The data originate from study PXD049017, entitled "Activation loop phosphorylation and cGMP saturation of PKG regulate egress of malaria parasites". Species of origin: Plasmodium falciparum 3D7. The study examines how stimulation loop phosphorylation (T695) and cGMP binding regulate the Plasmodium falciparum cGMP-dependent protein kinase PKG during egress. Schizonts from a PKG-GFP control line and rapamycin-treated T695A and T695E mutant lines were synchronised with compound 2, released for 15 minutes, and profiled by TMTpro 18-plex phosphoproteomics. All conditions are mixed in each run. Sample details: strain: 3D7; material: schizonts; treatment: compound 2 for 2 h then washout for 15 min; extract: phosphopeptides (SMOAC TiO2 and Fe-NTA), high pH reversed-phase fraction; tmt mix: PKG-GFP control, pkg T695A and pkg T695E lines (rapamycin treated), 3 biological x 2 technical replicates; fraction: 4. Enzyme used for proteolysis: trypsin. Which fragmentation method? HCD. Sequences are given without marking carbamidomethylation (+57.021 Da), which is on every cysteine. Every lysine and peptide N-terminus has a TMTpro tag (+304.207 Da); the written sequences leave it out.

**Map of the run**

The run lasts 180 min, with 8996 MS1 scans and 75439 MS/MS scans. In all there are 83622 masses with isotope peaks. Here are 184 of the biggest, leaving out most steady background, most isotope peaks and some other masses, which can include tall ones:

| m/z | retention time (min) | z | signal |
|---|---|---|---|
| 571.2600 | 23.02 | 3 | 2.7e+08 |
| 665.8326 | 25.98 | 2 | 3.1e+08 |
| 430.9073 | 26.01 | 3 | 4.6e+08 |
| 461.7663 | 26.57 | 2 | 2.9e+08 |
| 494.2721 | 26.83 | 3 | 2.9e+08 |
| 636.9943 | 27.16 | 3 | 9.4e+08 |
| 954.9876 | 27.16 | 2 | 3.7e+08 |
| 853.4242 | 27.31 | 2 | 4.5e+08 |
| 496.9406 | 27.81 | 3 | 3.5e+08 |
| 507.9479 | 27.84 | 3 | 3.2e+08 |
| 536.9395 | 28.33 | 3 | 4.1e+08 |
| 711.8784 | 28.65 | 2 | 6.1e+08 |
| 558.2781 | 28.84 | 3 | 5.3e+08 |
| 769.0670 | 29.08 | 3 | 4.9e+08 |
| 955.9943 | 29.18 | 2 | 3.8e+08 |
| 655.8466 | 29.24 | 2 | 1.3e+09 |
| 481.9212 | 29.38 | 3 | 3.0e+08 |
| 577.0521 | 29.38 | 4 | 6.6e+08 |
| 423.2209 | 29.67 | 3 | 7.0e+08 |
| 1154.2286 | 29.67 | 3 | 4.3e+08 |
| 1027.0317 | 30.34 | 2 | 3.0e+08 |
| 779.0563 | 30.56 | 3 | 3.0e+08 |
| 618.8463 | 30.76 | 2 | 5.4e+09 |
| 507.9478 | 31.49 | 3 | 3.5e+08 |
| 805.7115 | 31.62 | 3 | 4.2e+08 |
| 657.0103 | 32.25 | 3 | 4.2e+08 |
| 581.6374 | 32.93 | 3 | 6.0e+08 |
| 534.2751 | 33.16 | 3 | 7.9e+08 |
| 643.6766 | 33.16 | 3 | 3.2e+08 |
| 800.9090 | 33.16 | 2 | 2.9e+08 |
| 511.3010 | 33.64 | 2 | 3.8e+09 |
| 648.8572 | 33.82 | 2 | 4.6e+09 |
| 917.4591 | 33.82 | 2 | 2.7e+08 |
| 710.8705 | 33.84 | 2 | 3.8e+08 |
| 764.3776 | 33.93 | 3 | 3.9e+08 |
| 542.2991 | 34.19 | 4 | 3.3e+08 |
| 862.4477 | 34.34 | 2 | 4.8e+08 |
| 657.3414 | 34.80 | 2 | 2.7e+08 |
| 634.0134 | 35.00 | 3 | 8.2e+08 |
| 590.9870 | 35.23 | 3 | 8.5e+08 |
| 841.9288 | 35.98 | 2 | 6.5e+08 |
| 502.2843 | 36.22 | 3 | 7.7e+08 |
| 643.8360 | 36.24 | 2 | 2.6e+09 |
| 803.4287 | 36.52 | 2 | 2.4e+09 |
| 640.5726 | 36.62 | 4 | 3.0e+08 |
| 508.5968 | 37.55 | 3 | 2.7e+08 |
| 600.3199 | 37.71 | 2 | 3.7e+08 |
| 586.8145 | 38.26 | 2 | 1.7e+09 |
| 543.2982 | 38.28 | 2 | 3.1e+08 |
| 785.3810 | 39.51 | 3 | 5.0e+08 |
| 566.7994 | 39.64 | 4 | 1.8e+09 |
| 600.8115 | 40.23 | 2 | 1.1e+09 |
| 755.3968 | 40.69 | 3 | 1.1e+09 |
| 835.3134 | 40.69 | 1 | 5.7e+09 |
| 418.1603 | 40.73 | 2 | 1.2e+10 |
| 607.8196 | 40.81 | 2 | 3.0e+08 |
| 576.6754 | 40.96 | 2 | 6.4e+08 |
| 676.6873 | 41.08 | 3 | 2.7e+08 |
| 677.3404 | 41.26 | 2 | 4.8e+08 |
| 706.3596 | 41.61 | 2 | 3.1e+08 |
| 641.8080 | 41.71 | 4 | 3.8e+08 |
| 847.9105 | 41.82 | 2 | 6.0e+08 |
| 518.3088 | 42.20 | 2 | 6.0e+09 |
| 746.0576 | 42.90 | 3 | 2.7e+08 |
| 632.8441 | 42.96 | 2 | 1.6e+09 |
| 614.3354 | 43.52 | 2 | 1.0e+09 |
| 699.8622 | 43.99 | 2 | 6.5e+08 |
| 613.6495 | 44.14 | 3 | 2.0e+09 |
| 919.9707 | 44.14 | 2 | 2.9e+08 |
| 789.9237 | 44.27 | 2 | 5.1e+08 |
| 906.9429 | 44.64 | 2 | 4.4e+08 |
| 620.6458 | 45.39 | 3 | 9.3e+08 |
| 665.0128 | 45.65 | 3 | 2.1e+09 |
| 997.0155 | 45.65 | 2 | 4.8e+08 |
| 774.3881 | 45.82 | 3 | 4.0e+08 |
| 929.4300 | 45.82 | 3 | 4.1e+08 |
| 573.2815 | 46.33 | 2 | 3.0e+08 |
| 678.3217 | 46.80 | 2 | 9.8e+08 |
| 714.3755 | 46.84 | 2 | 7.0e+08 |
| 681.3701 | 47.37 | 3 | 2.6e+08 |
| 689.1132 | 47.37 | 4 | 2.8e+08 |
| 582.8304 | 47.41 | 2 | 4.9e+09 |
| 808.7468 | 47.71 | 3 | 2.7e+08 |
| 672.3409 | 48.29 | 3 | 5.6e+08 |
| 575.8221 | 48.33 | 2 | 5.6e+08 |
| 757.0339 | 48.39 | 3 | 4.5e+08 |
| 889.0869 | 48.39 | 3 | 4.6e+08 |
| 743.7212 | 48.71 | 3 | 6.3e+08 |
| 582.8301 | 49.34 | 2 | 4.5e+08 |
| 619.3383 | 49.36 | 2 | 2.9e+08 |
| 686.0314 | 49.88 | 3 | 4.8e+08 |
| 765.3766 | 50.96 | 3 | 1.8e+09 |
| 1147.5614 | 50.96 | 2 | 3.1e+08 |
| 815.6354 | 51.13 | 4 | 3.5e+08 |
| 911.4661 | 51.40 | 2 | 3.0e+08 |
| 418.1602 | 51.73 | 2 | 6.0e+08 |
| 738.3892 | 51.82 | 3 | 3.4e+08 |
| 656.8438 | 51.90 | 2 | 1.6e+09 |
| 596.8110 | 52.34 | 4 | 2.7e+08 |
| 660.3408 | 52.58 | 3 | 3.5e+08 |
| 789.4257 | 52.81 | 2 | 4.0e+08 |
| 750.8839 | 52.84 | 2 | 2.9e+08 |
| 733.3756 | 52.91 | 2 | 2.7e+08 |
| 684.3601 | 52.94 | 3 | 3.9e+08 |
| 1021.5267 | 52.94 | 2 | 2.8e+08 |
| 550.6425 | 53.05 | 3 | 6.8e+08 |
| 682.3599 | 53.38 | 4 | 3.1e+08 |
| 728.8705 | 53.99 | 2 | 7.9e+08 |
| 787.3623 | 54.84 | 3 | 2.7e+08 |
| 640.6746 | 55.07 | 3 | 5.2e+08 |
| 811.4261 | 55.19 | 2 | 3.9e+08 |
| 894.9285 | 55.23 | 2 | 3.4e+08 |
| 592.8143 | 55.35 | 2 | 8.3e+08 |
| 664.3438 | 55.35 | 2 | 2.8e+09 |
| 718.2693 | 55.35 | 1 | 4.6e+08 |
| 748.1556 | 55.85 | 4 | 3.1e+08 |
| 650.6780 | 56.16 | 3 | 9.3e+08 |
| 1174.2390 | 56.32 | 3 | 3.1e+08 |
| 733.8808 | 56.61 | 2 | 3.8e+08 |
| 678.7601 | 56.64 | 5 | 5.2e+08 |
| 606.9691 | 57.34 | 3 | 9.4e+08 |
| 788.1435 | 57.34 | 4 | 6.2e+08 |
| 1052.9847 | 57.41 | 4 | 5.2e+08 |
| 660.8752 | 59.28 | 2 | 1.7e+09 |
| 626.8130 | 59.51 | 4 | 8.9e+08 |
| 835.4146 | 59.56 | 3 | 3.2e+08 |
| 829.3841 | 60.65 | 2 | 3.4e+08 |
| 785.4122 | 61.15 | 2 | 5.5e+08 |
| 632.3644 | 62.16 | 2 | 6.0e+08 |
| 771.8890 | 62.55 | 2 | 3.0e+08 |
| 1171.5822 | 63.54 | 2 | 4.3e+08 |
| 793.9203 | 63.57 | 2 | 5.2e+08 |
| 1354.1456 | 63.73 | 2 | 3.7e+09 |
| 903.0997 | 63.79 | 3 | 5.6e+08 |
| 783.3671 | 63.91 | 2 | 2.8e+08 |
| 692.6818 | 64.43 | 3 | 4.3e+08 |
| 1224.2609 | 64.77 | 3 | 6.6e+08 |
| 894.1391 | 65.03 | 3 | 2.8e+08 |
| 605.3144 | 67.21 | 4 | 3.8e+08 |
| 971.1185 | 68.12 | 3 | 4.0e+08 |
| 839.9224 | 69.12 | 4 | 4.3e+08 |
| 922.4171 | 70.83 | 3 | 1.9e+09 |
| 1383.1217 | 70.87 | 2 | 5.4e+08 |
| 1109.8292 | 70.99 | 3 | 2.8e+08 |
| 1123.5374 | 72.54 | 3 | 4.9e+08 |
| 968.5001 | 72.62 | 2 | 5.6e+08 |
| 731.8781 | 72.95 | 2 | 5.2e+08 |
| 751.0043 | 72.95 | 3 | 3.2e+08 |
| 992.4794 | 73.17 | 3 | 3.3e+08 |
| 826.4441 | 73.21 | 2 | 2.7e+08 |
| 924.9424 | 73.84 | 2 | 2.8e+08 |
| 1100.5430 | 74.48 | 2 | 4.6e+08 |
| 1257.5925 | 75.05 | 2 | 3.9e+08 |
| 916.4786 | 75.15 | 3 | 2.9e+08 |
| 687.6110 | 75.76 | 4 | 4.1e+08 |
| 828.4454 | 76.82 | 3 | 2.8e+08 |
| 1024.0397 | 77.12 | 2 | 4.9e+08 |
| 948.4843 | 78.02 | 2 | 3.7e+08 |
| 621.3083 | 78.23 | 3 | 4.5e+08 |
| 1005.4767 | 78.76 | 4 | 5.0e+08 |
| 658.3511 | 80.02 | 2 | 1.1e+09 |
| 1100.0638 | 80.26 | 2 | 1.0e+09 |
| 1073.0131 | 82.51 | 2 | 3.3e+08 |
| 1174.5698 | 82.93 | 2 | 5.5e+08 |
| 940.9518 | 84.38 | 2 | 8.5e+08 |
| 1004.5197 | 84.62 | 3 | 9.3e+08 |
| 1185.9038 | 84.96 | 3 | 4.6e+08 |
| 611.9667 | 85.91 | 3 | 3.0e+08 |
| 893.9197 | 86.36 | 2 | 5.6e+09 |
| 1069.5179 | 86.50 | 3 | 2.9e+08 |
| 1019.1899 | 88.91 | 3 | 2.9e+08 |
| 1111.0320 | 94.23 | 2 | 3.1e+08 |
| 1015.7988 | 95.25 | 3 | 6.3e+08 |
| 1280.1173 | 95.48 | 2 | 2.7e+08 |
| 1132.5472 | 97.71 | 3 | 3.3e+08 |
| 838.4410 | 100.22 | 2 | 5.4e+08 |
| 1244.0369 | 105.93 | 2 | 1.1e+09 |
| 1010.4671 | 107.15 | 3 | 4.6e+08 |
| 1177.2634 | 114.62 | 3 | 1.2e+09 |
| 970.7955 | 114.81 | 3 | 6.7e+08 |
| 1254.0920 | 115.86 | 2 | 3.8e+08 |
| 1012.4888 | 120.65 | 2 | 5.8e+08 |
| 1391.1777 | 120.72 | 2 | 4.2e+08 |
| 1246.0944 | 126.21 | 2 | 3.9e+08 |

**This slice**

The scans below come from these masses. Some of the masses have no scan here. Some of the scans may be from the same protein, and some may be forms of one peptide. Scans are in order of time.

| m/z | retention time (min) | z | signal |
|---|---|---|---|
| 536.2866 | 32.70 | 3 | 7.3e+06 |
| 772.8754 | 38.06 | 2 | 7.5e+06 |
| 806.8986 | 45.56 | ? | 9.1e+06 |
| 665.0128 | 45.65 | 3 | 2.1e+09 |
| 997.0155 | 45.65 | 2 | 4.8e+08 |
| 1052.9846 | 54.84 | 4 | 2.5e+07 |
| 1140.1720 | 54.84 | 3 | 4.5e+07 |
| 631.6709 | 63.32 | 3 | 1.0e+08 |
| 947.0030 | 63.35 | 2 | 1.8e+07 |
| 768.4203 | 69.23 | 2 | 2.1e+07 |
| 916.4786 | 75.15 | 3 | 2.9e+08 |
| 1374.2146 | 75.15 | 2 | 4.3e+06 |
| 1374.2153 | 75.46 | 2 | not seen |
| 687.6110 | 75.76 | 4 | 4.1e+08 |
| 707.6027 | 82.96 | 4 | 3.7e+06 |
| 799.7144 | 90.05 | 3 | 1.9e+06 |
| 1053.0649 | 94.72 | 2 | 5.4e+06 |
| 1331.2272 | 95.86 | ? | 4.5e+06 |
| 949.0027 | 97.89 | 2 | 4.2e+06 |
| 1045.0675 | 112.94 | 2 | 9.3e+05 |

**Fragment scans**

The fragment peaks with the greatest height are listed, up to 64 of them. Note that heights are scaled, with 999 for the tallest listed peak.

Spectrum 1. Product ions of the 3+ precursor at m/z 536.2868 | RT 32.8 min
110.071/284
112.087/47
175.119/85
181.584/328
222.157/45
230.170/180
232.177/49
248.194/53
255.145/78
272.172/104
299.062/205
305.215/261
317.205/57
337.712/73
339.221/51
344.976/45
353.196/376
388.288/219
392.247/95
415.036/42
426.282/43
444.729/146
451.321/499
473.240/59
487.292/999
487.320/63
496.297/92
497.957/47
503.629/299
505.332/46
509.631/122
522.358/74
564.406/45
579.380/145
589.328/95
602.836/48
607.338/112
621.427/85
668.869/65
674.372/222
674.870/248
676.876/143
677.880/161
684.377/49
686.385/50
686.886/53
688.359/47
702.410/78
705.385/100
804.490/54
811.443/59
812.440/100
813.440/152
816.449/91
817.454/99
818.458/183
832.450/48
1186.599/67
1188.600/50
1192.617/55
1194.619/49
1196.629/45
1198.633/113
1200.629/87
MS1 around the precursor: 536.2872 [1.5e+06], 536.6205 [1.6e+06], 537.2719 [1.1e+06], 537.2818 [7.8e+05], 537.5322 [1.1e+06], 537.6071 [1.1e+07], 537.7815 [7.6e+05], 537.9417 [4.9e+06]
Peak assignments:
mz,ion
451.321,y1 +K
564.406,y2 +L
621.427,y3 +G
705.385,b3 +RED
353.196,b3^2
804.490,y5-H3PO4
688.359,b3-NH3
444.729,b5-H3PO4^2
473.240,b6-H3PO4^2
503.629,precursor-H3PO4^3
112.087,immonium R-NH3
305.215,tag ion
Assignment: REDNS[+79.9663]GLK
Posterior probability: 95%
From: DNA/RNA-binding protein ALBA2 (ALBA2, Q8IDN4)

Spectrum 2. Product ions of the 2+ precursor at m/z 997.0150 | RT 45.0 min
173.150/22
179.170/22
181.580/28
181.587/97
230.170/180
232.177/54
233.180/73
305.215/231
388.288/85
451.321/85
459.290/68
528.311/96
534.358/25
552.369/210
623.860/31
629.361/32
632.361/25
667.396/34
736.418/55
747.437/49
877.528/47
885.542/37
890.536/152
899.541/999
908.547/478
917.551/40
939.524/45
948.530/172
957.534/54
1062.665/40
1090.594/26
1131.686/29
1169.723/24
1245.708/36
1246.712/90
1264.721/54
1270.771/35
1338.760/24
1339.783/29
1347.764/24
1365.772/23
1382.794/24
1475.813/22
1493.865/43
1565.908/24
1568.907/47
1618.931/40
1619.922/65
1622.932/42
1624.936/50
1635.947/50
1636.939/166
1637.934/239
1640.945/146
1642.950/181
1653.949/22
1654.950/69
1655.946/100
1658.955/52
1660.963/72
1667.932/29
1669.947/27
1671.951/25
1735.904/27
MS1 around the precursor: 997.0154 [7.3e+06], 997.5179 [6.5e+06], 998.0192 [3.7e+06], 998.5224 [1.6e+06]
Peak assignments:
mz,ion
451.321,y1 +K
552.369,y2 +T
667.396,y3 +D
459.290,b2 +PG
534.358,y2-H2O
736.418,y4-H3PO4
528.311,b3-H3PO4
629.361,b4-H3PO4
305.215,tag ion
Assignment: PGS[+79.9663]TKS[+79.9663]DTK
Posterior probability: 85%
Next best: PGST[+79.9663]KS[+79.9663]DTK (confidence 5%)
Positional isomers that this scan does not fully resolve.
From: DNA/RNA-binding protein ALBA2 (ALBA2, Q8IDN4)

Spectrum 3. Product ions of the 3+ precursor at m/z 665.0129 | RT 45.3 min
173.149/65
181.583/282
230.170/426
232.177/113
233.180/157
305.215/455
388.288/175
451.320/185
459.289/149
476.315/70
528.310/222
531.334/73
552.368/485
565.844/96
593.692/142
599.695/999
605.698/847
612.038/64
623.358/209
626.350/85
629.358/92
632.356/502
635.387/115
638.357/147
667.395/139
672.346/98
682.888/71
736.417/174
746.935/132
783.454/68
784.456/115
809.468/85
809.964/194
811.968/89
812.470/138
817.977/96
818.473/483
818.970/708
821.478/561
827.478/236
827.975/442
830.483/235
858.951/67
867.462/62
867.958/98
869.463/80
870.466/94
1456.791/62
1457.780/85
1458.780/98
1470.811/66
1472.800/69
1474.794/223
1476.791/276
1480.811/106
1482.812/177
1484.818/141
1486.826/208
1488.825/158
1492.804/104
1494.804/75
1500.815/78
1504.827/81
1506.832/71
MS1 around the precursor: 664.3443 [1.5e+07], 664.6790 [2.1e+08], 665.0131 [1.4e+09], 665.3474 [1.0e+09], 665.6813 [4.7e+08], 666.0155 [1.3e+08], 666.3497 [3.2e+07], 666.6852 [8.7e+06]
The same neutral mass as scan 2, at another charge and at about the same time. The peaks in common include that scan's b2, y1, y2 and y3.
Peak assignments:
mz,ion
451.320,y1 +K
552.368,y2 +T
667.395,y3 +D
459.289,b2 +PG
736.417,y4-H3PO4
635.387,y6-H3PO4^2
528.310,b3-H3PO4
629.358,b4-H3PO4
531.334,b5-H3PO4^2
672.346,b7-H3PO4^2
632.356,precursor-H3PO4^3
305.215,tag ion
Assignment: PGS[+79.9663]TKS[+79.9663]DTK
Posterior probability: 99%
From: DNA/RNA-binding protein ALBA2 (ALBA2, Q8IDN4)

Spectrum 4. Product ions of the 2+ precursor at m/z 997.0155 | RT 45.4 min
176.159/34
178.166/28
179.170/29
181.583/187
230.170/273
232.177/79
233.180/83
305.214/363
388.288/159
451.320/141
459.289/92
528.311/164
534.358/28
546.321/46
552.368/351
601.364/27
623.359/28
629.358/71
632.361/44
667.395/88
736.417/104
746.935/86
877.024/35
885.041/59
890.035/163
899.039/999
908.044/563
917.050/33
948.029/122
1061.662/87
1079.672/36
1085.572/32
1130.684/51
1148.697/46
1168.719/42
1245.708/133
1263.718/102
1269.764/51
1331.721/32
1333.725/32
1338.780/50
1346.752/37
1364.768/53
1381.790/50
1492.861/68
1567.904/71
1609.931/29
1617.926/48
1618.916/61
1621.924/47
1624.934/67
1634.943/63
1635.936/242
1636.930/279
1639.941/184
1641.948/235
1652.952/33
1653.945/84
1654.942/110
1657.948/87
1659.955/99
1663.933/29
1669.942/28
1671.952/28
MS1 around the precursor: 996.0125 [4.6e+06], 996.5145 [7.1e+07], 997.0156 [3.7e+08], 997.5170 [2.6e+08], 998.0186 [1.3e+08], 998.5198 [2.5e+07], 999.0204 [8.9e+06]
Same neutral mass as scan 3, at another charge and at about the same time. Shared peaks include scan 3's b2, y1, y2 and y3.
Peak assignments:
mz,ion
451.320,y1 +K
552.368,y2 +T
667.395,y3 +D
459.289,b2 +PG
534.358,y2-H2O
736.417,y4-H3PO4
1168.719,y5-H3PO4
1269.764,y6-H3PO4
528.311,b3-H3PO4
629.358,b4-H3PO4
1061.662,b5-H3PO4
948.029,precursor-H3PO4^2
305.214,tag ion
Assignment: PGS[+79.9663]TKS[+79.9663]DTK
Posterior probability: 85%
Next best: PGST[+79.9663]KS[+79.9663]DTK (confidence 10%)
Positional isomers that this scan does not fully resolve.
From: DNA/RNA-binding protein ALBA2 (ALBA2, Q8IDN4)

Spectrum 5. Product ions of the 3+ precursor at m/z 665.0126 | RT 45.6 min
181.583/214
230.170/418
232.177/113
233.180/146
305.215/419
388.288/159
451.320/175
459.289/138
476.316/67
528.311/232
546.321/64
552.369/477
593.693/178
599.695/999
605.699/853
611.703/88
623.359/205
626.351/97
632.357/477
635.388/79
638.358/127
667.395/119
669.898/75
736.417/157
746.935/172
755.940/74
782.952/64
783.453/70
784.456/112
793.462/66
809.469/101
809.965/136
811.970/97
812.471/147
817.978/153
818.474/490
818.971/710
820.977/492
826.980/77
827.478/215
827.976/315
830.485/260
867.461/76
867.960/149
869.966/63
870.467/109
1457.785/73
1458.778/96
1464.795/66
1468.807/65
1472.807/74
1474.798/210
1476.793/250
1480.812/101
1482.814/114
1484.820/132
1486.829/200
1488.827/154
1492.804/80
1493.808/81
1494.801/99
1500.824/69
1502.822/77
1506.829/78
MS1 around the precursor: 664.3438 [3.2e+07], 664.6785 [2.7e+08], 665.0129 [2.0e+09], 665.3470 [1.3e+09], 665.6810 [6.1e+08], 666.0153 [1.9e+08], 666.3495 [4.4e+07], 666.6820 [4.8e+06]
The same neutral mass as scan 4, at another charge and at about the same time. Recurring here: scan 4's b2, y1, y2 and y3.
Peak assignments:
mz,ion
451.320,y1 +K
552.369,y2 +T
667.395,y3 +D
459.289,b2 +PG
736.417,y4-H3PO4
635.388,y6-H3PO4^2
1493.808,y8-H3PO4
528.311,b3-H3PO4
632.357,precursor-H3PO4^3
305.215,tag ion
1494.801,y8-H3PO4+i
Assignment: PGS[+79.9663]TKS[+79.9663]DTK
Posterior probability: 85%
Next best: PGS[+79.9663]T[+79.9663]KSDTK (confidence 5%)
Positional isomers that this scan does not fully resolve.
From: DNA/RNA-binding protein ALBA2 (ALBA2, Q8IDN4)

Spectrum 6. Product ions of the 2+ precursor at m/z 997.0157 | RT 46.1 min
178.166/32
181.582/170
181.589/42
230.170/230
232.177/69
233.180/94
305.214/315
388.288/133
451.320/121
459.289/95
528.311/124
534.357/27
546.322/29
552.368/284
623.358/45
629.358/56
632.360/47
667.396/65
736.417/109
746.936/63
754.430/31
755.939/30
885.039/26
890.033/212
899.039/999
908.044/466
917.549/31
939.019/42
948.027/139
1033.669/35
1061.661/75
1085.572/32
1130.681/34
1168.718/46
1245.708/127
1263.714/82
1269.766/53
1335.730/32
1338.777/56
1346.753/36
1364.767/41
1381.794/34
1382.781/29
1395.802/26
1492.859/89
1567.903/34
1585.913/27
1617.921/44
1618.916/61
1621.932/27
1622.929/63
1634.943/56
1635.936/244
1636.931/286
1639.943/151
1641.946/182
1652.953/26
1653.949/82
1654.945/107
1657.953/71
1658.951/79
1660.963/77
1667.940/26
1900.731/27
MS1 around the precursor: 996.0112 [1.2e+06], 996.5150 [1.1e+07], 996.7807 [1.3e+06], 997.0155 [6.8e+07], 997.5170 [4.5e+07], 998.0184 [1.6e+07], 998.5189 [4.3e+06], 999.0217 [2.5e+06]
The same neutral mass as scan 3, in a different charge state. The peaks in common include scan 3's b2, y1, y2 and y3.
Peak assignments:
mz,ion
451.320,y1 +K
552.368,y2 +T
667.396,y3 +D
459.289,b2 +PG
534.357,y2-H2O
736.417,y4-H3PO4
1168.718,y5-H3PO4
1269.766,y6-H3PO4
528.311,b3-H3PO4
629.358,b4-H3PO4
1061.661,b5-H3PO4
948.027,precursor-H3PO4^2
305.214,tag ion
Assignment: PGS[+79.9663]TKS[+79.9663]DTK
Posterior probability: 90%
Next best: PGST[+79.9663]KS[+79.9663]DTK (confidence 10%)
Positional isomers that this scan does not fully resolve.
From: DNA/RNA-binding protein ALBA2 (ALBA2, Q8IDN4)

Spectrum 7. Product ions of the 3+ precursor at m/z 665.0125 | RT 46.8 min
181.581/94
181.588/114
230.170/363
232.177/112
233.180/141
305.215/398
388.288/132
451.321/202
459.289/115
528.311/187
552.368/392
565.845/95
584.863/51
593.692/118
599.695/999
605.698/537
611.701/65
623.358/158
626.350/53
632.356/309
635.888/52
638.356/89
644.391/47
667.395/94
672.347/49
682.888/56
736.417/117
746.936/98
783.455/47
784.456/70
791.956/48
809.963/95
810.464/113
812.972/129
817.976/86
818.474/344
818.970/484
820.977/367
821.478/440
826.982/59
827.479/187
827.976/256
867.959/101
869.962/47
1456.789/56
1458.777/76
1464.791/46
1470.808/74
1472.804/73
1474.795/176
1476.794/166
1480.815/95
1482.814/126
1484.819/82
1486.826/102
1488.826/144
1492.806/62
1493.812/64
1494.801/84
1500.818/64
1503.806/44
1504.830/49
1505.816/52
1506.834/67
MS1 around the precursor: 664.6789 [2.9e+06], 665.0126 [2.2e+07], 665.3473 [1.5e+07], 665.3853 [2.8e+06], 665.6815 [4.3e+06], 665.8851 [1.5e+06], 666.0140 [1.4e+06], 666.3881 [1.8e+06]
The same neutral mass as scan 2, at another charge, but 2 min later. Shared peaks include scan 2's b2, y1, y2 and y3.
Peak assignments:
mz,ion
451.321,y1 +K
552.368,y2 +T
667.395,y3 +D
459.289,b2 +PG
736.417,y4-H3PO4
584.863,y5-H3PO4^2
1493.812,y8-H3PO4
528.311,b3-H3PO4
672.347,b7-H3PO4^2
632.356,precursor-H3PO4^3
305.215,tag ion
Assignment: PGS[+79.9663]TKS[+79.9663]DTK
Posterior probability: 90%
Next best: PGST[+79.9663]KS[+79.9663]DTK (confidence 5%)
Positional isomers that this scan does not fully resolve.
From: DNA/RNA-binding protein ALBA2 (ALBA2, Q8IDN4)

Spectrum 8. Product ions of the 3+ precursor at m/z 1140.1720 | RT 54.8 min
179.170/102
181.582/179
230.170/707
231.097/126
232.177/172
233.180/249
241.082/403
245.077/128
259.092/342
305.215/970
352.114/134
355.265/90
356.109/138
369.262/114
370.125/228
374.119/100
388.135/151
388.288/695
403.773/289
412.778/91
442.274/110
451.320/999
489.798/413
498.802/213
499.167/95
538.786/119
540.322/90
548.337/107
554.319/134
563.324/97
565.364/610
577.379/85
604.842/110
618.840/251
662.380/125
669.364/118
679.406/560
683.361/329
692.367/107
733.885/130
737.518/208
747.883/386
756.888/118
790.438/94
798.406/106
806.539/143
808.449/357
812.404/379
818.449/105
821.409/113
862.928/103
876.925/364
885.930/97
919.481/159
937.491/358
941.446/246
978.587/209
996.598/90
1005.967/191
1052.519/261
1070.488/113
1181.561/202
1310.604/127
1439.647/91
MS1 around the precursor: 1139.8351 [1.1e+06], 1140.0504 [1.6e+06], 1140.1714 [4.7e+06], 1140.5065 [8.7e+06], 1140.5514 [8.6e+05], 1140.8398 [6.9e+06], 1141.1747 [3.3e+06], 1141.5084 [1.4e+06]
Peak assignments:
mz,ion
451.320,y1 +K
565.364,y2 +N
679.406,y3 +N
808.449,y4 +E
937.491,y5 +E
1052.519,y6 +D
1181.561,y7 +E
1310.604,y8 +E
1439.647,y9 +E
737.518,b1 +K
369.262,b1^2
538.786,b4^2 +S[+79.9663]GD
548.337,y2-NH3
662.380,y3-NH3
790.438,y4-H2O
919.481,y5-H2O
806.539,b2-H3PO4
403.773,b2-H3PO4^2
978.587,b4-H3PO4
489.798,b4-H3PO4^2
554.319,b5-H3PO4^2
618.840,b6-H3PO4^2
683.361,b7-H3PO4^2
747.883,b8-H3PO4^2
812.404,b9-H3PO4^2
876.925,b10-H3PO4^2
941.446,b11-H3PO4^2
1005.967,b12-H3PO4^2
1070.488,b13-H3PO4^2
231.097,internal EE-CO
241.082,internal EE-H2O
245.077,internal DE
259.092,internal EE
356.109,internal DEE-H2O
370.125,internal EEE-H2O
374.119,internal DEE
388.135,internal EEE
305.215,tag ion
Assignment: KS[+79.9663]GDEEEEEEEEEEDEENNK
Posterior probability: 99%
From: DNA/RNA-binding protein ALBA2 (ALBA2, Q8IDN4)

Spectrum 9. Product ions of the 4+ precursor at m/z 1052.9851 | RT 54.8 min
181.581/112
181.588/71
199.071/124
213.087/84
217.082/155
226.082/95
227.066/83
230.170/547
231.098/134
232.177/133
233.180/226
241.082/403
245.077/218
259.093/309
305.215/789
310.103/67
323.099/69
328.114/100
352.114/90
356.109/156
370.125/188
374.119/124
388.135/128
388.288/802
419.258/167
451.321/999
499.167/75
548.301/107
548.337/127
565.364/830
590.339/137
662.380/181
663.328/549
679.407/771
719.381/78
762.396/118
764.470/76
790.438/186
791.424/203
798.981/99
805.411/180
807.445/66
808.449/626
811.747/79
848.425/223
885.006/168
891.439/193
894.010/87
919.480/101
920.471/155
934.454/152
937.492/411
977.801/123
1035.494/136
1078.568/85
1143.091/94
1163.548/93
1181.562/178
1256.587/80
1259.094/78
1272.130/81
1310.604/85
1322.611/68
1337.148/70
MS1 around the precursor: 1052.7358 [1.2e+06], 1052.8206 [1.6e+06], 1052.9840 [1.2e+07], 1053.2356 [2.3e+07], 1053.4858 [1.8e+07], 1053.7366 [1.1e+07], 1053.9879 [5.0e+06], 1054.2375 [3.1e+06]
Compared with scan 8, this peptide measures about 790.42 Da heavier. The peaks in common include that scan's y1, y2, y3, y4, y5, y7 and y8. Moved by the same mass, divided by the ion's charge: that scan's b1^2 to 764.470 (b5^2 here).
Peak assignments:
mz,ion
451.321,y1 +K
565.364,y2 +N
679.407,y3 +N
808.449,y4 +E
937.492,y5 +E
1181.562,y7 +ED
1310.604,y8 +E
419.258,b1 +N
548.301,b2 +E
663.328,b3 +D
764.470,b5^2 +KK
548.337,y2-NH3
662.380,y3-NH3
790.438,y4-H2O
791.424,y4-NH3
919.480,y5-H2O
920.471,y5-NH3
1035.494,y6-NH3
1163.548,y7-H2O
798.981,b6-H3PO4^2
885.006,b8-H3PO4^2
1078.568,b11-H3PO4^2
1143.091,b12-H3PO4^2
1272.130,b14-H3PO4^2
217.082,internal ED-CO
227.066,internal ED-H2O
231.098,internal EE-CO
241.082,internal EE-H2O
245.077,internal ED
259.093,internal EE
356.109,internal DEE-H2O
370.125,internal EEE-H2O
374.119,internal DEE
388.135,internal EEE
305.215,tag ion
Assignment: NEDKKS[+79.9663]GDEEEEEEEEEEDEENNK
Posterior probability: 99%
From: DNA/RNA-binding protein ALBA2 (ALBA2, Q8IDN4)

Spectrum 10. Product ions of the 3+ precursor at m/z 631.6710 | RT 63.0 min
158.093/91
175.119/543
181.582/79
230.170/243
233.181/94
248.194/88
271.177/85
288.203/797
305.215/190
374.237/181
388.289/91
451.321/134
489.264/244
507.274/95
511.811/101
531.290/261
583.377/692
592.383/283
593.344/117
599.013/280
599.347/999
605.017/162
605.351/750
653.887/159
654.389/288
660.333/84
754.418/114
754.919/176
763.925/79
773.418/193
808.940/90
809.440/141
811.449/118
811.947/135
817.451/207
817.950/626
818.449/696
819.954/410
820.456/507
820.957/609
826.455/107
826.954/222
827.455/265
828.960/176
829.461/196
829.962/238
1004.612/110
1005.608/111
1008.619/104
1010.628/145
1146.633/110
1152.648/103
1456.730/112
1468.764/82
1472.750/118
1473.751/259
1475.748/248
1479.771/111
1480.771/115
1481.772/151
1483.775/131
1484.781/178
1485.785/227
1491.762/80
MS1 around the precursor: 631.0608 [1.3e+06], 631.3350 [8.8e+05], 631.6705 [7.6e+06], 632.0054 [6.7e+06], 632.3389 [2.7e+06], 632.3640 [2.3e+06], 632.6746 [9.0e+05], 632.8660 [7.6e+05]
Peak assignments:
mz,ion
175.119,y1 +R
288.203,y2 +I
531.290,y4 +NE
660.333,y5 +E
773.418,y6 +L
653.887,y8^2 +TK
158.093,y1-NH3
271.177,y2-NH3
489.264,b2-H3PO4
511.811,b4-H3PO4^2
754.418,b8-H3PO4^2
599.013,precursor-H3PO4^3
305.215,tag ion
754.919,b8-H3PO4^2+i
Assignment: S[+79.9663]DTKLENEIR
Posterior probability: 95%
From: DNA/RNA-binding protein ALBA2 (ALBA2, Q8IDN4)

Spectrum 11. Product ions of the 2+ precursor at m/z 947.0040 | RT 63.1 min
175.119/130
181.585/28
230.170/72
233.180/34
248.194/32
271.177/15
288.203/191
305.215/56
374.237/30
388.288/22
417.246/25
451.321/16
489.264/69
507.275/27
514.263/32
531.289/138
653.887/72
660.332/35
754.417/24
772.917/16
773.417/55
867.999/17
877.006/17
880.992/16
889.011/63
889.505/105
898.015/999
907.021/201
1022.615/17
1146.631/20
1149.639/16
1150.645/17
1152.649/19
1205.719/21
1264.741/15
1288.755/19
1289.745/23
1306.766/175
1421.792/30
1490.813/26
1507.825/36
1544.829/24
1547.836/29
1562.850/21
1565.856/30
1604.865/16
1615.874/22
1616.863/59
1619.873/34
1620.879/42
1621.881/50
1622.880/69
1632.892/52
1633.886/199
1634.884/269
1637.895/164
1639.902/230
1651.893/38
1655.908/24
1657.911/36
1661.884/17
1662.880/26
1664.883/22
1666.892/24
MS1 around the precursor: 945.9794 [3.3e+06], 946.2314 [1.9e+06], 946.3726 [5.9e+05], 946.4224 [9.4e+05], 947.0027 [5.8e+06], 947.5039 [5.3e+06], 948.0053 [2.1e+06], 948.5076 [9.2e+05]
The same neutral mass as scan 10, at another charge and at about the same time. Shared peaks include scan 10's y1, y2, y4, y5, y6 and y8^2.
Peak assignments:
mz,ion
175.119,y1 +R
288.203,y2 +I
417.246,y3 +E
531.289,y4 +N
660.332,y5 +E
773.417,y6 +L
1205.719,y7 +K
1306.766,y8 +T
653.887,y8^2
1421.792,y9 +D
271.177,y2-NH3
514.263,y4-NH3
1288.755,y8-H2O
1289.745,y8-NH3
489.264,b2-H3PO4
1022.615,b4-H3PO4
1264.741,b6-H3PO4
1507.825,b8-H3PO4
754.417,b8-H3PO4^2
898.015,precursor-H3PO4^2
305.215,tag ion
Assignment: S[+79.9663]DTKLENEIR
Posterior probability: 99%
From: DNA/RNA-binding protein ALBA2 (ALBA2, Q8IDN4)

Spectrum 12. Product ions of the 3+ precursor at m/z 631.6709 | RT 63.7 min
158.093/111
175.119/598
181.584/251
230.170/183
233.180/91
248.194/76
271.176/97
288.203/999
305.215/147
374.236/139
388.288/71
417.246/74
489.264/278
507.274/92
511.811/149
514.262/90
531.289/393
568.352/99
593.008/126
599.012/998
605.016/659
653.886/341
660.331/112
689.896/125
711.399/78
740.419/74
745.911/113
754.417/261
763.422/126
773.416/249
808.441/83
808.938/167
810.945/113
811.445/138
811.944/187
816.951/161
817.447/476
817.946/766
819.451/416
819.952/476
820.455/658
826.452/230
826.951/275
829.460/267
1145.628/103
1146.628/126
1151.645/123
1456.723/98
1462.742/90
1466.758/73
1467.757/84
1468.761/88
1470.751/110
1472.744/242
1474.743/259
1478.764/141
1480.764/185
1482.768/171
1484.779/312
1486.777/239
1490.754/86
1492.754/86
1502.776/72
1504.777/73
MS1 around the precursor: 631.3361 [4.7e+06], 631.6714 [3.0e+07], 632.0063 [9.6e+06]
Same precursor as scan 10. Recurring here: that scan's y1, y2, y4, y5, y6 and y8^2.
Peak assignments:
mz,ion
175.119,y1 +R
288.203,y2 +I
417.246,y3 +E
531.289,y4 +N
660.331,y5 +E
773.416,y6 +L
653.886,y8^2 +TK
711.399,y9^2 +D
158.093,y1-NH3
271.176,y2-NH3
514.262,y4-NH3
489.264,b2-H3PO4
511.811,b4-H3PO4^2
568.352,b5-H3PO4^2
689.896,b7-H3PO4^2
754.417,b8-H3PO4^2
599.012,precursor-H3PO4^3
305.215,tag ion
Assignment: S[+79.9663]DTKLENEIR
Posterior probability: 99%
From: DNA/RNA-binding protein ALBA2 (ALBA2, Q8IDN4)

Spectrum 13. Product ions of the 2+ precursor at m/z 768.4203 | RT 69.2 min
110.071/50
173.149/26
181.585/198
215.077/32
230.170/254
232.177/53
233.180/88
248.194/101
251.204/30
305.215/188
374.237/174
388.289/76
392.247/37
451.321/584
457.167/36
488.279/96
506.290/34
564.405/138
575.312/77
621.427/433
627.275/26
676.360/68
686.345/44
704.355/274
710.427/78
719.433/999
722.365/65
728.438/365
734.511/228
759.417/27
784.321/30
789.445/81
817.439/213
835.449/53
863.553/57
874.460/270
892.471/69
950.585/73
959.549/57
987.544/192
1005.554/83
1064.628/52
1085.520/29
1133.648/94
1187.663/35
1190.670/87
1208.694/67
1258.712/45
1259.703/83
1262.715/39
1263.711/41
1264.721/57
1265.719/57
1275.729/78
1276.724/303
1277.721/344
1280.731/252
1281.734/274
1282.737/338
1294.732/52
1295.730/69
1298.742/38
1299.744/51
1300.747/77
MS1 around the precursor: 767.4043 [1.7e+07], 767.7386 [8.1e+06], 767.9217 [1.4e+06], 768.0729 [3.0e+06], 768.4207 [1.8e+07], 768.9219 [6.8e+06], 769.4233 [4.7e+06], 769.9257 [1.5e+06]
Peak assignments:
mz,ion
451.321,y1 +K
564.405,y2 +I
621.427,y3 +G
734.511,y4 +L
863.553,y5 +E
950.585,y6 +S
1064.628,y7 +N
1085.520,b7
488.279,b2-H3PO4
575.312,b3-H3PO4
704.355,b4-H3PO4
784.321,b4-H2O
817.439,b5-H3PO4
874.460,b6-H3PO4
987.544,b7-H3PO4
719.433,precursor-H3PO4^2
759.417,precursor-H2O^2
305.215,tag ion
Assignment: S[+79.9663]NSELGIK
Posterior probability: 95%
From: DNA topoisomerase 1 (PF3D7_0510500, Q8I3Z9)

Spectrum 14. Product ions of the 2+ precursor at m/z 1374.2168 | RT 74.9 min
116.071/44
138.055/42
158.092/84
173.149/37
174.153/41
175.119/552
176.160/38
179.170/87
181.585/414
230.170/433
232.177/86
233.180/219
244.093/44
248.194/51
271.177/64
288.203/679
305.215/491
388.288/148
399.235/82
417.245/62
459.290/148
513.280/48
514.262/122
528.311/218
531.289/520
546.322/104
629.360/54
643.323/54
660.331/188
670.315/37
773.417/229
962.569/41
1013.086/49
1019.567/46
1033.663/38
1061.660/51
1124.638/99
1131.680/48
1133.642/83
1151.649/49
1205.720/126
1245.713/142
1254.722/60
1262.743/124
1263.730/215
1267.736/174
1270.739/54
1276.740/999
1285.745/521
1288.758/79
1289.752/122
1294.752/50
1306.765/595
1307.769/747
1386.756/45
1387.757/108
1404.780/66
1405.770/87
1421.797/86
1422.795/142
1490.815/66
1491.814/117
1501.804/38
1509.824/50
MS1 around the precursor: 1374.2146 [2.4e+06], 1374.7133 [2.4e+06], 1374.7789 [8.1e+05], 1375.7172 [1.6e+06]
Against scan 3, this peptide measures about 754.40 Da heavier. Shared peaks include that scan's b2. Shifted by that mass: scan 3's y1 to 1205.720 (y7 here), y2 to 1306.765 (y8 here), y3 to 1421.797 (y9 here).
Peak assignments:
mz,ion
175.119,y1 +R
288.203,y2 +I
417.245,y3 +E
531.289,y4 +N
660.331,y5 +E
773.417,y6 +L
1205.720,y7 +K
1306.765,y8 +T
1421.797,y9 +D
459.290,b2 +PG
546.322,b3 +S
158.092,y1-NH3
271.177,y2-NH3
399.235,y3-H2O
513.280,y4-H2O
514.262,y4-NH3
1288.758,y8-H2O
1490.815,y10-H3PO4
528.311,b3-H2O
629.360,b4-H3PO4
1061.660,b5-H3PO4
244.093,internal EN
305.215,tag ion
1289.752,y8-H2O+i
1307.769,y8+i
1422.795,y9+i
1491.814,y10-H3PO4+i
Assignment: PGST[+79.9663]KS[+79.9663]DTKLENEIR
Posterior probability: 60%
Next best: PGS[+79.9663]TKS[+79.9663]DTKLENEIR (confidence 30%)
Positional isomers that this scan does not fully resolve.
From: DNA/RNA-binding protein ALBA2 (ALBA2, Q8IDN4)

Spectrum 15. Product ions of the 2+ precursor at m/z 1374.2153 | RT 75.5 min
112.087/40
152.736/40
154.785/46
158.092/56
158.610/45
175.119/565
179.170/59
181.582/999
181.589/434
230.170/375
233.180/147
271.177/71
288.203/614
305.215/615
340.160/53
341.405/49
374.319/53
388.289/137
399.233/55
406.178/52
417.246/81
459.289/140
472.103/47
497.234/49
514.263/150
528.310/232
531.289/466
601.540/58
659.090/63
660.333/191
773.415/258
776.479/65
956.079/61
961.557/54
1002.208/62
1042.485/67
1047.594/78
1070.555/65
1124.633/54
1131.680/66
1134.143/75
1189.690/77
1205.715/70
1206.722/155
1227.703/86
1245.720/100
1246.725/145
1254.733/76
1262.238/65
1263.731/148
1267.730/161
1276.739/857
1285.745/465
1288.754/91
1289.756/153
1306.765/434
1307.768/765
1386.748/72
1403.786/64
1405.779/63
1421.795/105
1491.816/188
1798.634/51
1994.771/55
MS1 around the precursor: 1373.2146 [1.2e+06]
Against scan 3, this peptide measures about 754.40 Da heavier. Recurring here: that scan's b2. Shifted by that mass: that scan's y1 to 1205.715 (y7 here), y2 to 1306.765 (y8 here), y3 to 1421.795 (y9 here).
Peak assignments:
mz,ion
175.119,y1 +R
288.203,y2 +I
417.246,y3 +E
531.289,y4 +N
660.333,y5 +E
773.415,y6 +L
1205.715,y7 +K
1306.765,y8 +T
1421.795,y9 +D
459.289,b2 +PG
158.092,y1-NH3
271.177,y2-NH3
399.233,y3-H2O
514.263,y4-NH3
1288.754,y8-H2O
1403.786,y9-H2O
528.310,b3-H3PO4
776.479,internal TKLE
112.087,immonium R-NH3
305.215,tag ion
Assignment: PGS[+79.9663]TKS[+79.9663]DTKLENEIR
Posterior probability: 60%
Next best: PGS[+79.9663]T[+79.9663]KSDTKLENEIR (confidence 25%); PGS[+79.9663]TKSDT[+79.9663]KLENEIR (confidence 5%)
Positional isomers that this scan does not fully resolve.
From: DNA/RNA-binding protein ALBA2 (ALBA2, Q8IDN4)

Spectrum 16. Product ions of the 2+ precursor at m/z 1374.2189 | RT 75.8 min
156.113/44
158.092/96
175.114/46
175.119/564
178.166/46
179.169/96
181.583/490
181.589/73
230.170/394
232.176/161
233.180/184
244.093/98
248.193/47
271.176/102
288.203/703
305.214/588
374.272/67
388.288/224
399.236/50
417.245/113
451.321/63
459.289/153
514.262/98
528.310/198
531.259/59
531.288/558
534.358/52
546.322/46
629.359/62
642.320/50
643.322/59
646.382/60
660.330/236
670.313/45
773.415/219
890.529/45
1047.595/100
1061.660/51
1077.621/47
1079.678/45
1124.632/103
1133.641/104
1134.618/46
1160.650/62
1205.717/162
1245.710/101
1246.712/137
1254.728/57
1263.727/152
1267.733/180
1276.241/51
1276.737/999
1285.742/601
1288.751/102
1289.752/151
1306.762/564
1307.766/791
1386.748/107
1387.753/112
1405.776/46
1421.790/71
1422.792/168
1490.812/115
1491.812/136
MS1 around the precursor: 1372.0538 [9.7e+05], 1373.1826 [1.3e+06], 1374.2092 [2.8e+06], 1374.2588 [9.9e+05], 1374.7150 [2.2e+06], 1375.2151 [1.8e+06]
Peak assignments:
mz,ion
175.119,y1 +R
288.203,y2 +I
417.245,y3 +E
531.288,y4 +N
660.330,y5 +E
773.415,y6 +L
1205.717,y7 +K
1306.762,y8 +T
1421.790,y9 +D
459.289,b2 +PG
158.092,y1-NH3
271.176,y2-NH3
399.236,y3-H2O
514.262,y4-NH3
642.320,y5-H2O
1288.751,y8-H2O
1490.812,y10-H3PO4
528.310,b3-H3PO4
629.359,b4-H3PO4
1061.660,b5-H3PO4
374.272,a1
305.214,tag ion
1289.752,y8-H2O+i
1307.766,y8+i
1491.812,y10-H3PO4+i
Assignment: PGS[+79.9663]TKS[+79.9663]DTKLENEIR
Posterior probability: 45%
Next best: PGST[+79.9663]KS[+79.9663]DTKLENEIR (confidence 40%); PGSTKS[+79.9663]DT[+79.9663]KLENEIR (confidence 5%)
Positional isomers that this scan does not fully resolve.
From: DNA/RNA-binding protein ALBA2 (ALBA2, Q8IDN4)

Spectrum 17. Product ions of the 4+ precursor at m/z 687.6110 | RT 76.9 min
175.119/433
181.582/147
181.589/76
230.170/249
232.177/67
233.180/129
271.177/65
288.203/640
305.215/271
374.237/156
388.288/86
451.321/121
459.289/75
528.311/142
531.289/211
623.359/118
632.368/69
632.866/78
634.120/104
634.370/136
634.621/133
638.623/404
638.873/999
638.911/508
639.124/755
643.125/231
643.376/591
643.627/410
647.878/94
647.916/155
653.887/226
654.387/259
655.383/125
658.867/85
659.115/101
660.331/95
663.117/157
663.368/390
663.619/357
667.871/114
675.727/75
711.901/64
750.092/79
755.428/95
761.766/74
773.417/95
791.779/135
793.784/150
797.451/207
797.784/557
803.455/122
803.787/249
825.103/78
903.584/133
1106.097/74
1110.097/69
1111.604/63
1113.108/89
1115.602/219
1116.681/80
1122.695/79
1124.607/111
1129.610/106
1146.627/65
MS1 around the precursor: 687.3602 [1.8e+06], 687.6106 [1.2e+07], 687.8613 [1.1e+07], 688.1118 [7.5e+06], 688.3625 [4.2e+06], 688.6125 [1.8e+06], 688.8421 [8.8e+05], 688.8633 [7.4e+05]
Compared with scan 11, this peptide measures about 854.42 Da heavier. The peaks in common include scan 11's y1, y2, y4, y5, y6 and y8^2.
Peak assignments:
mz,ion
175.119,y1 +R
288.203,y2 +I
531.289,y4 +NE
660.331,y5 +E
773.417,y6 +L
653.887,y8^2 +TK
459.289,b2 +PG
271.177,y2-NH3
528.311,b3-H3PO4
663.117,precursor-H3PO4^4
305.215,tag ion
654.387,y8^2+i
663.368,precursor-H3PO4^4+i
663.619,precursor-H3PO4^4+2i
Assignment: PGS[+79.9663]TKS[+79.9663]DTKLENEIR
Posterior probability: 60%
Next best: PGS[+79.9663]T[+79.9663]KSDTKLENEIR (confidence 30%)
Positional isomers that this scan does not fully resolve.
From: DNA/RNA-binding protein ALBA2 (ALBA2, Q8IDN4)

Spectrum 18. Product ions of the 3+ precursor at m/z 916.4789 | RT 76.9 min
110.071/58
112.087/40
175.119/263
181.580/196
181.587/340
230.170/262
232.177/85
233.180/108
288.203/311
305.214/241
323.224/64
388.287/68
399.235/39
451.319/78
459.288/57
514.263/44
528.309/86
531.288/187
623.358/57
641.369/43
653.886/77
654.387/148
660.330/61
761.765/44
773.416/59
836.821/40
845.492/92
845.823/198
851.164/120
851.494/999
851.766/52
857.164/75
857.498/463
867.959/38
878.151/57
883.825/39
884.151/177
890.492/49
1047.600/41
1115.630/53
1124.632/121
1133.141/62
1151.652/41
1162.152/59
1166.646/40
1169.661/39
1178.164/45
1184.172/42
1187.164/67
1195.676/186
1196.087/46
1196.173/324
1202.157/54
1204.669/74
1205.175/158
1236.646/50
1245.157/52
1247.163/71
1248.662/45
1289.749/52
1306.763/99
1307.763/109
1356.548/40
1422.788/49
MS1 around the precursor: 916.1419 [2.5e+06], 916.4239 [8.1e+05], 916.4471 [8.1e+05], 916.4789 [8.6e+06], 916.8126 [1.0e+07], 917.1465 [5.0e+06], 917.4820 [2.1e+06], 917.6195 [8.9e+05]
Relative to scan 11, this peptide measures about 854.42 Da heavier. The peaks in common include scan 11's y1, y2, y4, y5, y6, y8 and y8^2.
Peak assignments:
mz,ion
175.119,y1 +R
288.203,y2 +I
531.288,y4 +NE
660.330,y5 +E
773.416,y6 +L
1306.763,y8 +TK
653.886,y8^2
459.288,b2 +PG
399.235,y3-H2O
514.263,y4-NH3
528.309,b3-H3PO4
883.825,precursor-H3PO4^3
112.087,immonium R-NH3
305.214,tag ion
1307.763,y8+i
Assignment: PGS[+79.9663]TKS[+79.9663]DTKLENEIR
Posterior probability: 55%
Next best: PGS[+79.9663]T[+79.9663]KSDTKLENEIR (confidence 40%)
Positional isomers that this scan does not fully resolve.
From: DNA/RNA-binding protein ALBA2 (ALBA2, Q8IDN4)

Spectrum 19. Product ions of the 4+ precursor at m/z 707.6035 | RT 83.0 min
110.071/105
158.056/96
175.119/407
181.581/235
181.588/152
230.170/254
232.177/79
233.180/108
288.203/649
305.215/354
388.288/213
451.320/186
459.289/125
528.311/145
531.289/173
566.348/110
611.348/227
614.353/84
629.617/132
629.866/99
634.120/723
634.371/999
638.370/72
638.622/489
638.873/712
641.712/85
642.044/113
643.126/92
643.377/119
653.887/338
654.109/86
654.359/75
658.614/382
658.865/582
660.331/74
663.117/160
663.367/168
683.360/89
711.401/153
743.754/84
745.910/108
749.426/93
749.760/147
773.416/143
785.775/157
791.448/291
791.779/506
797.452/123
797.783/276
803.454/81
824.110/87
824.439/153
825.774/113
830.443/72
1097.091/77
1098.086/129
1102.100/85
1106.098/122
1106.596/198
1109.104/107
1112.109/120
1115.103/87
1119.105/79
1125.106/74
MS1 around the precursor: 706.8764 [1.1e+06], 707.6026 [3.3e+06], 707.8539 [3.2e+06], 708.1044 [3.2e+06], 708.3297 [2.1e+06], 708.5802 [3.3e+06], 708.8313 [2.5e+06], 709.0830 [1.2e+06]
Compared with scan 11, the neutral mass is about 934.39 Da heavier. The peaks in common include scan 11's y1, y2, y4, y5, y6 and y8^2.
Peak assignments:
mz,ion
175.119,y1 +R
288.203,y2 +I
531.289,y4 +NE
660.331,y5 +E
773.416,y6 +L
653.887,y8^2 +TK
711.401,y9^2 +D
459.289,b2 +PG
745.910,y10-H3PO4^2
528.311,b3-H3PO4
305.215,tag ion
Assignment: PGS[+79.9663]T[+79.9663]KS[+79.9663]DTKLENEIR
Posterior probability: 98%
From: DNA/RNA-binding protein ALBA2 (ALBA2, Q8IDN4)

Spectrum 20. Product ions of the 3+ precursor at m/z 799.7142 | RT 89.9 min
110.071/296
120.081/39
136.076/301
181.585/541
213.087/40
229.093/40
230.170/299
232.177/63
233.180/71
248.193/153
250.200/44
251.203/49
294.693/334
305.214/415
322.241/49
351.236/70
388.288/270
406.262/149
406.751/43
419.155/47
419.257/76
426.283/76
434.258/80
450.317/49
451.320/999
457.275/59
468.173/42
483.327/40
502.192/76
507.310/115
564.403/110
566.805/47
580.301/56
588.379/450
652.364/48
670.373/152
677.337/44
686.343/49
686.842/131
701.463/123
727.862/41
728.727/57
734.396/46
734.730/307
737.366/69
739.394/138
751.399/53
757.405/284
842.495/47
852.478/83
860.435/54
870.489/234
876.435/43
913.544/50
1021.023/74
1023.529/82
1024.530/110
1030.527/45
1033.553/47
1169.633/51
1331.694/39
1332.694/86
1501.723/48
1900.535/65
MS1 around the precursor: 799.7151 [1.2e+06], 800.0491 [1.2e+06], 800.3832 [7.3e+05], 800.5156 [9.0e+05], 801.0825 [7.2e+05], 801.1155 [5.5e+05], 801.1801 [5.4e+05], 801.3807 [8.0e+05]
Peak assignments:
mz,ion
451.320,y1 +K
588.379,y2 +H
294.693,y2^2
701.463,y3 +L
351.236,y3^2
406.262,b1 +T
507.310,b2 +T
670.373,b3 +Y
757.405,b4 +S
870.489,b5 +L
1033.553,b6 +Y
406.751,y4-H2O^2
913.544,y5-H3PO4
457.275,y5-H3PO4^2
652.364,b3-H2O
739.394,b4-H2O
852.478,b5-H2O
842.495,a5
110.071,immonium H
136.076,immonium Y
305.214,tag ion
Assignment: TTYSLYS[+79.9663]GET[+79.9663]ELHK
Posterior probability: 98%
From: DNA topoisomerase 1 (PF3D7_0510500, Q8I3Z9)

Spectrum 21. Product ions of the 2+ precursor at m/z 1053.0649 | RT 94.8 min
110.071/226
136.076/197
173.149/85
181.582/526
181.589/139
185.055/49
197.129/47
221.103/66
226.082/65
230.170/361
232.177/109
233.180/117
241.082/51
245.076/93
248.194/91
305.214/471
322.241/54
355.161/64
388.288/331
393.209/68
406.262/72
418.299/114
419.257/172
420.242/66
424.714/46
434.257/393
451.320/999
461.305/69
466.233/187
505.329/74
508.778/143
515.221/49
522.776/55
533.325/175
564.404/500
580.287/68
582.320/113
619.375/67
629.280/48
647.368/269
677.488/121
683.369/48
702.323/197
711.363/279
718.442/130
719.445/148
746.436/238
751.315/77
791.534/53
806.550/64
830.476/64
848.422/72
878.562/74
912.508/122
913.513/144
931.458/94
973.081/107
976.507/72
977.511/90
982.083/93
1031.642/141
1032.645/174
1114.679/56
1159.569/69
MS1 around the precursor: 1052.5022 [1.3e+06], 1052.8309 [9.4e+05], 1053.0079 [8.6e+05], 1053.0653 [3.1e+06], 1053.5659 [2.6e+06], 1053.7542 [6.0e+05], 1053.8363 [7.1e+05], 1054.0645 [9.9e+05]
Peak assignments:
mz,ion
451.320,y1 +K
564.404,y2 +L
677.488,y3 +I
1031.642,y6 +PEQ
434.257,b1 +E
533.325,b2 +V
647.368,b3 +N
746.436,b4 +V
1114.679,y7-H3PO4
976.507,b6-H3PO4
406.262,a1
505.329,a2
619.375,a3
718.442,a4
355.161,internal PEQ
305.214,tag ion
1032.645,y6+i
Assignment: EVNVM[+15.9949]T[+79.9663]PEQILK
Posterior probability: 99%
From: DNA/RNA-binding protein ALBA2 (ALBA2, Q8IDN4)

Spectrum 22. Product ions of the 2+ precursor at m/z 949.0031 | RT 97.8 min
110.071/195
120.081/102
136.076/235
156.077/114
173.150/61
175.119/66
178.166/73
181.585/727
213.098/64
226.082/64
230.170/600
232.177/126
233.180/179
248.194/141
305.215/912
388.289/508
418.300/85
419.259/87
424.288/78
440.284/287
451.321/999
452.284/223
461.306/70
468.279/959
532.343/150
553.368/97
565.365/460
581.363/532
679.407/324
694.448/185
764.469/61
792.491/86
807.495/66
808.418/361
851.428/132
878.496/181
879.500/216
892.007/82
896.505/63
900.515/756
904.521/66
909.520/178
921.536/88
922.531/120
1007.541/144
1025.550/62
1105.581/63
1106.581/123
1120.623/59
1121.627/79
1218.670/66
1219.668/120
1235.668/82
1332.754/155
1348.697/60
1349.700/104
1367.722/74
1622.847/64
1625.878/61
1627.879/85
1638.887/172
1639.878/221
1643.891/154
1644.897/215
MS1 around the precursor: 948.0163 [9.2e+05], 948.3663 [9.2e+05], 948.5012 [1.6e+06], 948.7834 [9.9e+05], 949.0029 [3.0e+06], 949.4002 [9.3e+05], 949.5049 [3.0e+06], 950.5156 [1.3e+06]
Peak assignments:
mz,ion
451.321,y1 +K
565.365,y2 +N
679.407,y3 +N
792.491,y4 +I
921.536,y5 +E
468.279,b1 +Y
581.363,b2 +L
694.448,b3 +I
1105.581,y7-H3PO4
1218.670,y8-H3PO4
878.496,b5-H3PO4
1007.541,b6-H3PO4
1120.623,b7-H3PO4
440.284,a1
553.368,a2
136.076,immonium Y
305.215,tag ion
1121.627,b7-H3PO4+i
Assignment: YLIS[+79.9663]DEINNK
Posterior probability: 99%
From: Uncharacterized protein (PF3D7_1229000, Q8I5C8)

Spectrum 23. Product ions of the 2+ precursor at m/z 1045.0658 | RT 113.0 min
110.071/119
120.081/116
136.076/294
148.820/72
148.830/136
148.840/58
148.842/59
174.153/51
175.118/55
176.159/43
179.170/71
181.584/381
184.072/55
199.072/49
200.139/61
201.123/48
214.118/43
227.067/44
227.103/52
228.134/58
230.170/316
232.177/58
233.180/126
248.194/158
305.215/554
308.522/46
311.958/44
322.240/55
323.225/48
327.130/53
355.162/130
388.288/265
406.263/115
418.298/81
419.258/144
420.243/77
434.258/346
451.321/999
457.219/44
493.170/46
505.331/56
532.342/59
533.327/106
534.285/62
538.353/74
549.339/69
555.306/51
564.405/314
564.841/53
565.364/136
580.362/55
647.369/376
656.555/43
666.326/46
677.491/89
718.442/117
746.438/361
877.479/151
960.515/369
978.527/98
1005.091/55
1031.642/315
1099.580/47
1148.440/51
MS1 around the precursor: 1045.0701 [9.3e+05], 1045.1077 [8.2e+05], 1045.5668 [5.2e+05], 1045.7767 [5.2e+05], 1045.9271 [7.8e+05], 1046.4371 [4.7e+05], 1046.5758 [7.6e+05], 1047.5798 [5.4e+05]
Against scan 21, the neutral mass is about 16.00 Da lighter. Shared peaks include that scan's b1, b2, b3, b4, y1, y2, y3 and y6.
Peak assignments:
mz,ion
451.321,y1 +K
564.405,y2 +L
677.491,y3 +I
1031.642,y6 +PEQ
434.258,b1 +E
533.327,b2 +V
647.369,b3 +N
746.438,b4 +V
877.479,b5 +M
960.515,b6-H3PO4
406.263,a1
505.331,a2
718.442,a4
214.118,internal VN
227.103,internal PE
355.162,internal PEQ
305.215,tag ion
Assignment: EVNVMT[+79.9663]PEQILK
Posterior probability: 99%
From: DNA/RNA-binding protein ALBA2 (ALBA2, Q8IDN4)

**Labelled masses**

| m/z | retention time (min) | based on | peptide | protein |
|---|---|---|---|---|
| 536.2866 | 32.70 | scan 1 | REDNS[+79.9663]GLK | ALBA2 |
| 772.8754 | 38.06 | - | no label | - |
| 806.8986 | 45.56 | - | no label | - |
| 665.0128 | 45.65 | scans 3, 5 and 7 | PGS[+79.9663]TKS[+79.9663]DTK | ALBA2 |
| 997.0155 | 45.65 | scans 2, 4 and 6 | PGS[+79.9663]TKS[+79.9663]DTK (site uncertain) | ALBA2 |
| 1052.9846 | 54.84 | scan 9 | NEDKKS[+79.9663]GDEEEEEEEEEEDEENNK | ALBA2 |
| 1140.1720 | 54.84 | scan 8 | KS[+79.9663]GDEEEEEEEEEEDEENNK | ALBA2 |
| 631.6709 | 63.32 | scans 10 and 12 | S[+79.9663]DTKLENEIR | ALBA2 |
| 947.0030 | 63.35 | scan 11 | S[+79.9663]DTKLENEIR | ALBA2 |
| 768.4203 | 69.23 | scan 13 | S[+79.9663]NSELGIK | DNA topoisomerase 1 (Q8I3Z9) |
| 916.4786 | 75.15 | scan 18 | PGS[+79.9663]TKS[+79.9663]DTKLENEIR (site uncertain) | ALBA2 |
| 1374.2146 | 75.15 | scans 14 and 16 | PGST[+79.9663]KS[+79.9663]DTKLENEIR (site uncertain) | ALBA2 |
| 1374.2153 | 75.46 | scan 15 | PGS[+79.9663]TKS[+79.9663]DTKLENEIR (site uncertain) | ALBA2 |
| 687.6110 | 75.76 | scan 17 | PGS[+79.9663]TKS[+79.9663]DTKLENEIR (site uncertain) | ALBA2 |
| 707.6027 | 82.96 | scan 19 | PGS[+79.9663]T[+79.9663]KS[+79.9663]DTKLENEIR | ALBA2 |
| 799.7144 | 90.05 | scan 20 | TTYSLYS[+79.9663]GET[+79.9663]ELHK | DNA topoisomerase 1 (Q8I3Z9) |
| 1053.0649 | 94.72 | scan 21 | EVNVM[+15.9949]T[+79.9663]PEQILK | ALBA2 |
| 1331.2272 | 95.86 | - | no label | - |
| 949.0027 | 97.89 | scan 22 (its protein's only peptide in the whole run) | YLIS[+79.9663]DEINNK | Uncharacterized protein (Q8I5C8) (rests on one peptide) |
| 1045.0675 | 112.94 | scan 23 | EVNVMT[+79.9663]PEQILK | ALBA2 |

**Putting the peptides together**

- Scans 1, 2, 3, 4, 5, 6, 7, 8, 9, 10, 11, 12, 14, 15, 16, 17, 18, 19, 21 and 23: 7 peptides of DNA/RNA-binding protein ALBA2 (ALBA2, Q8IDN4). These scans cover residues 2-16, 81-88, 93-116 and 160-171 of its 211 residues.
- Scans 13 and 20: 2 peptides of DNA topoisomerase 1 (PF3D7_0510500, Q8I3Z9). These scans cover residues 52-59 and 592-605 of its 839 residues.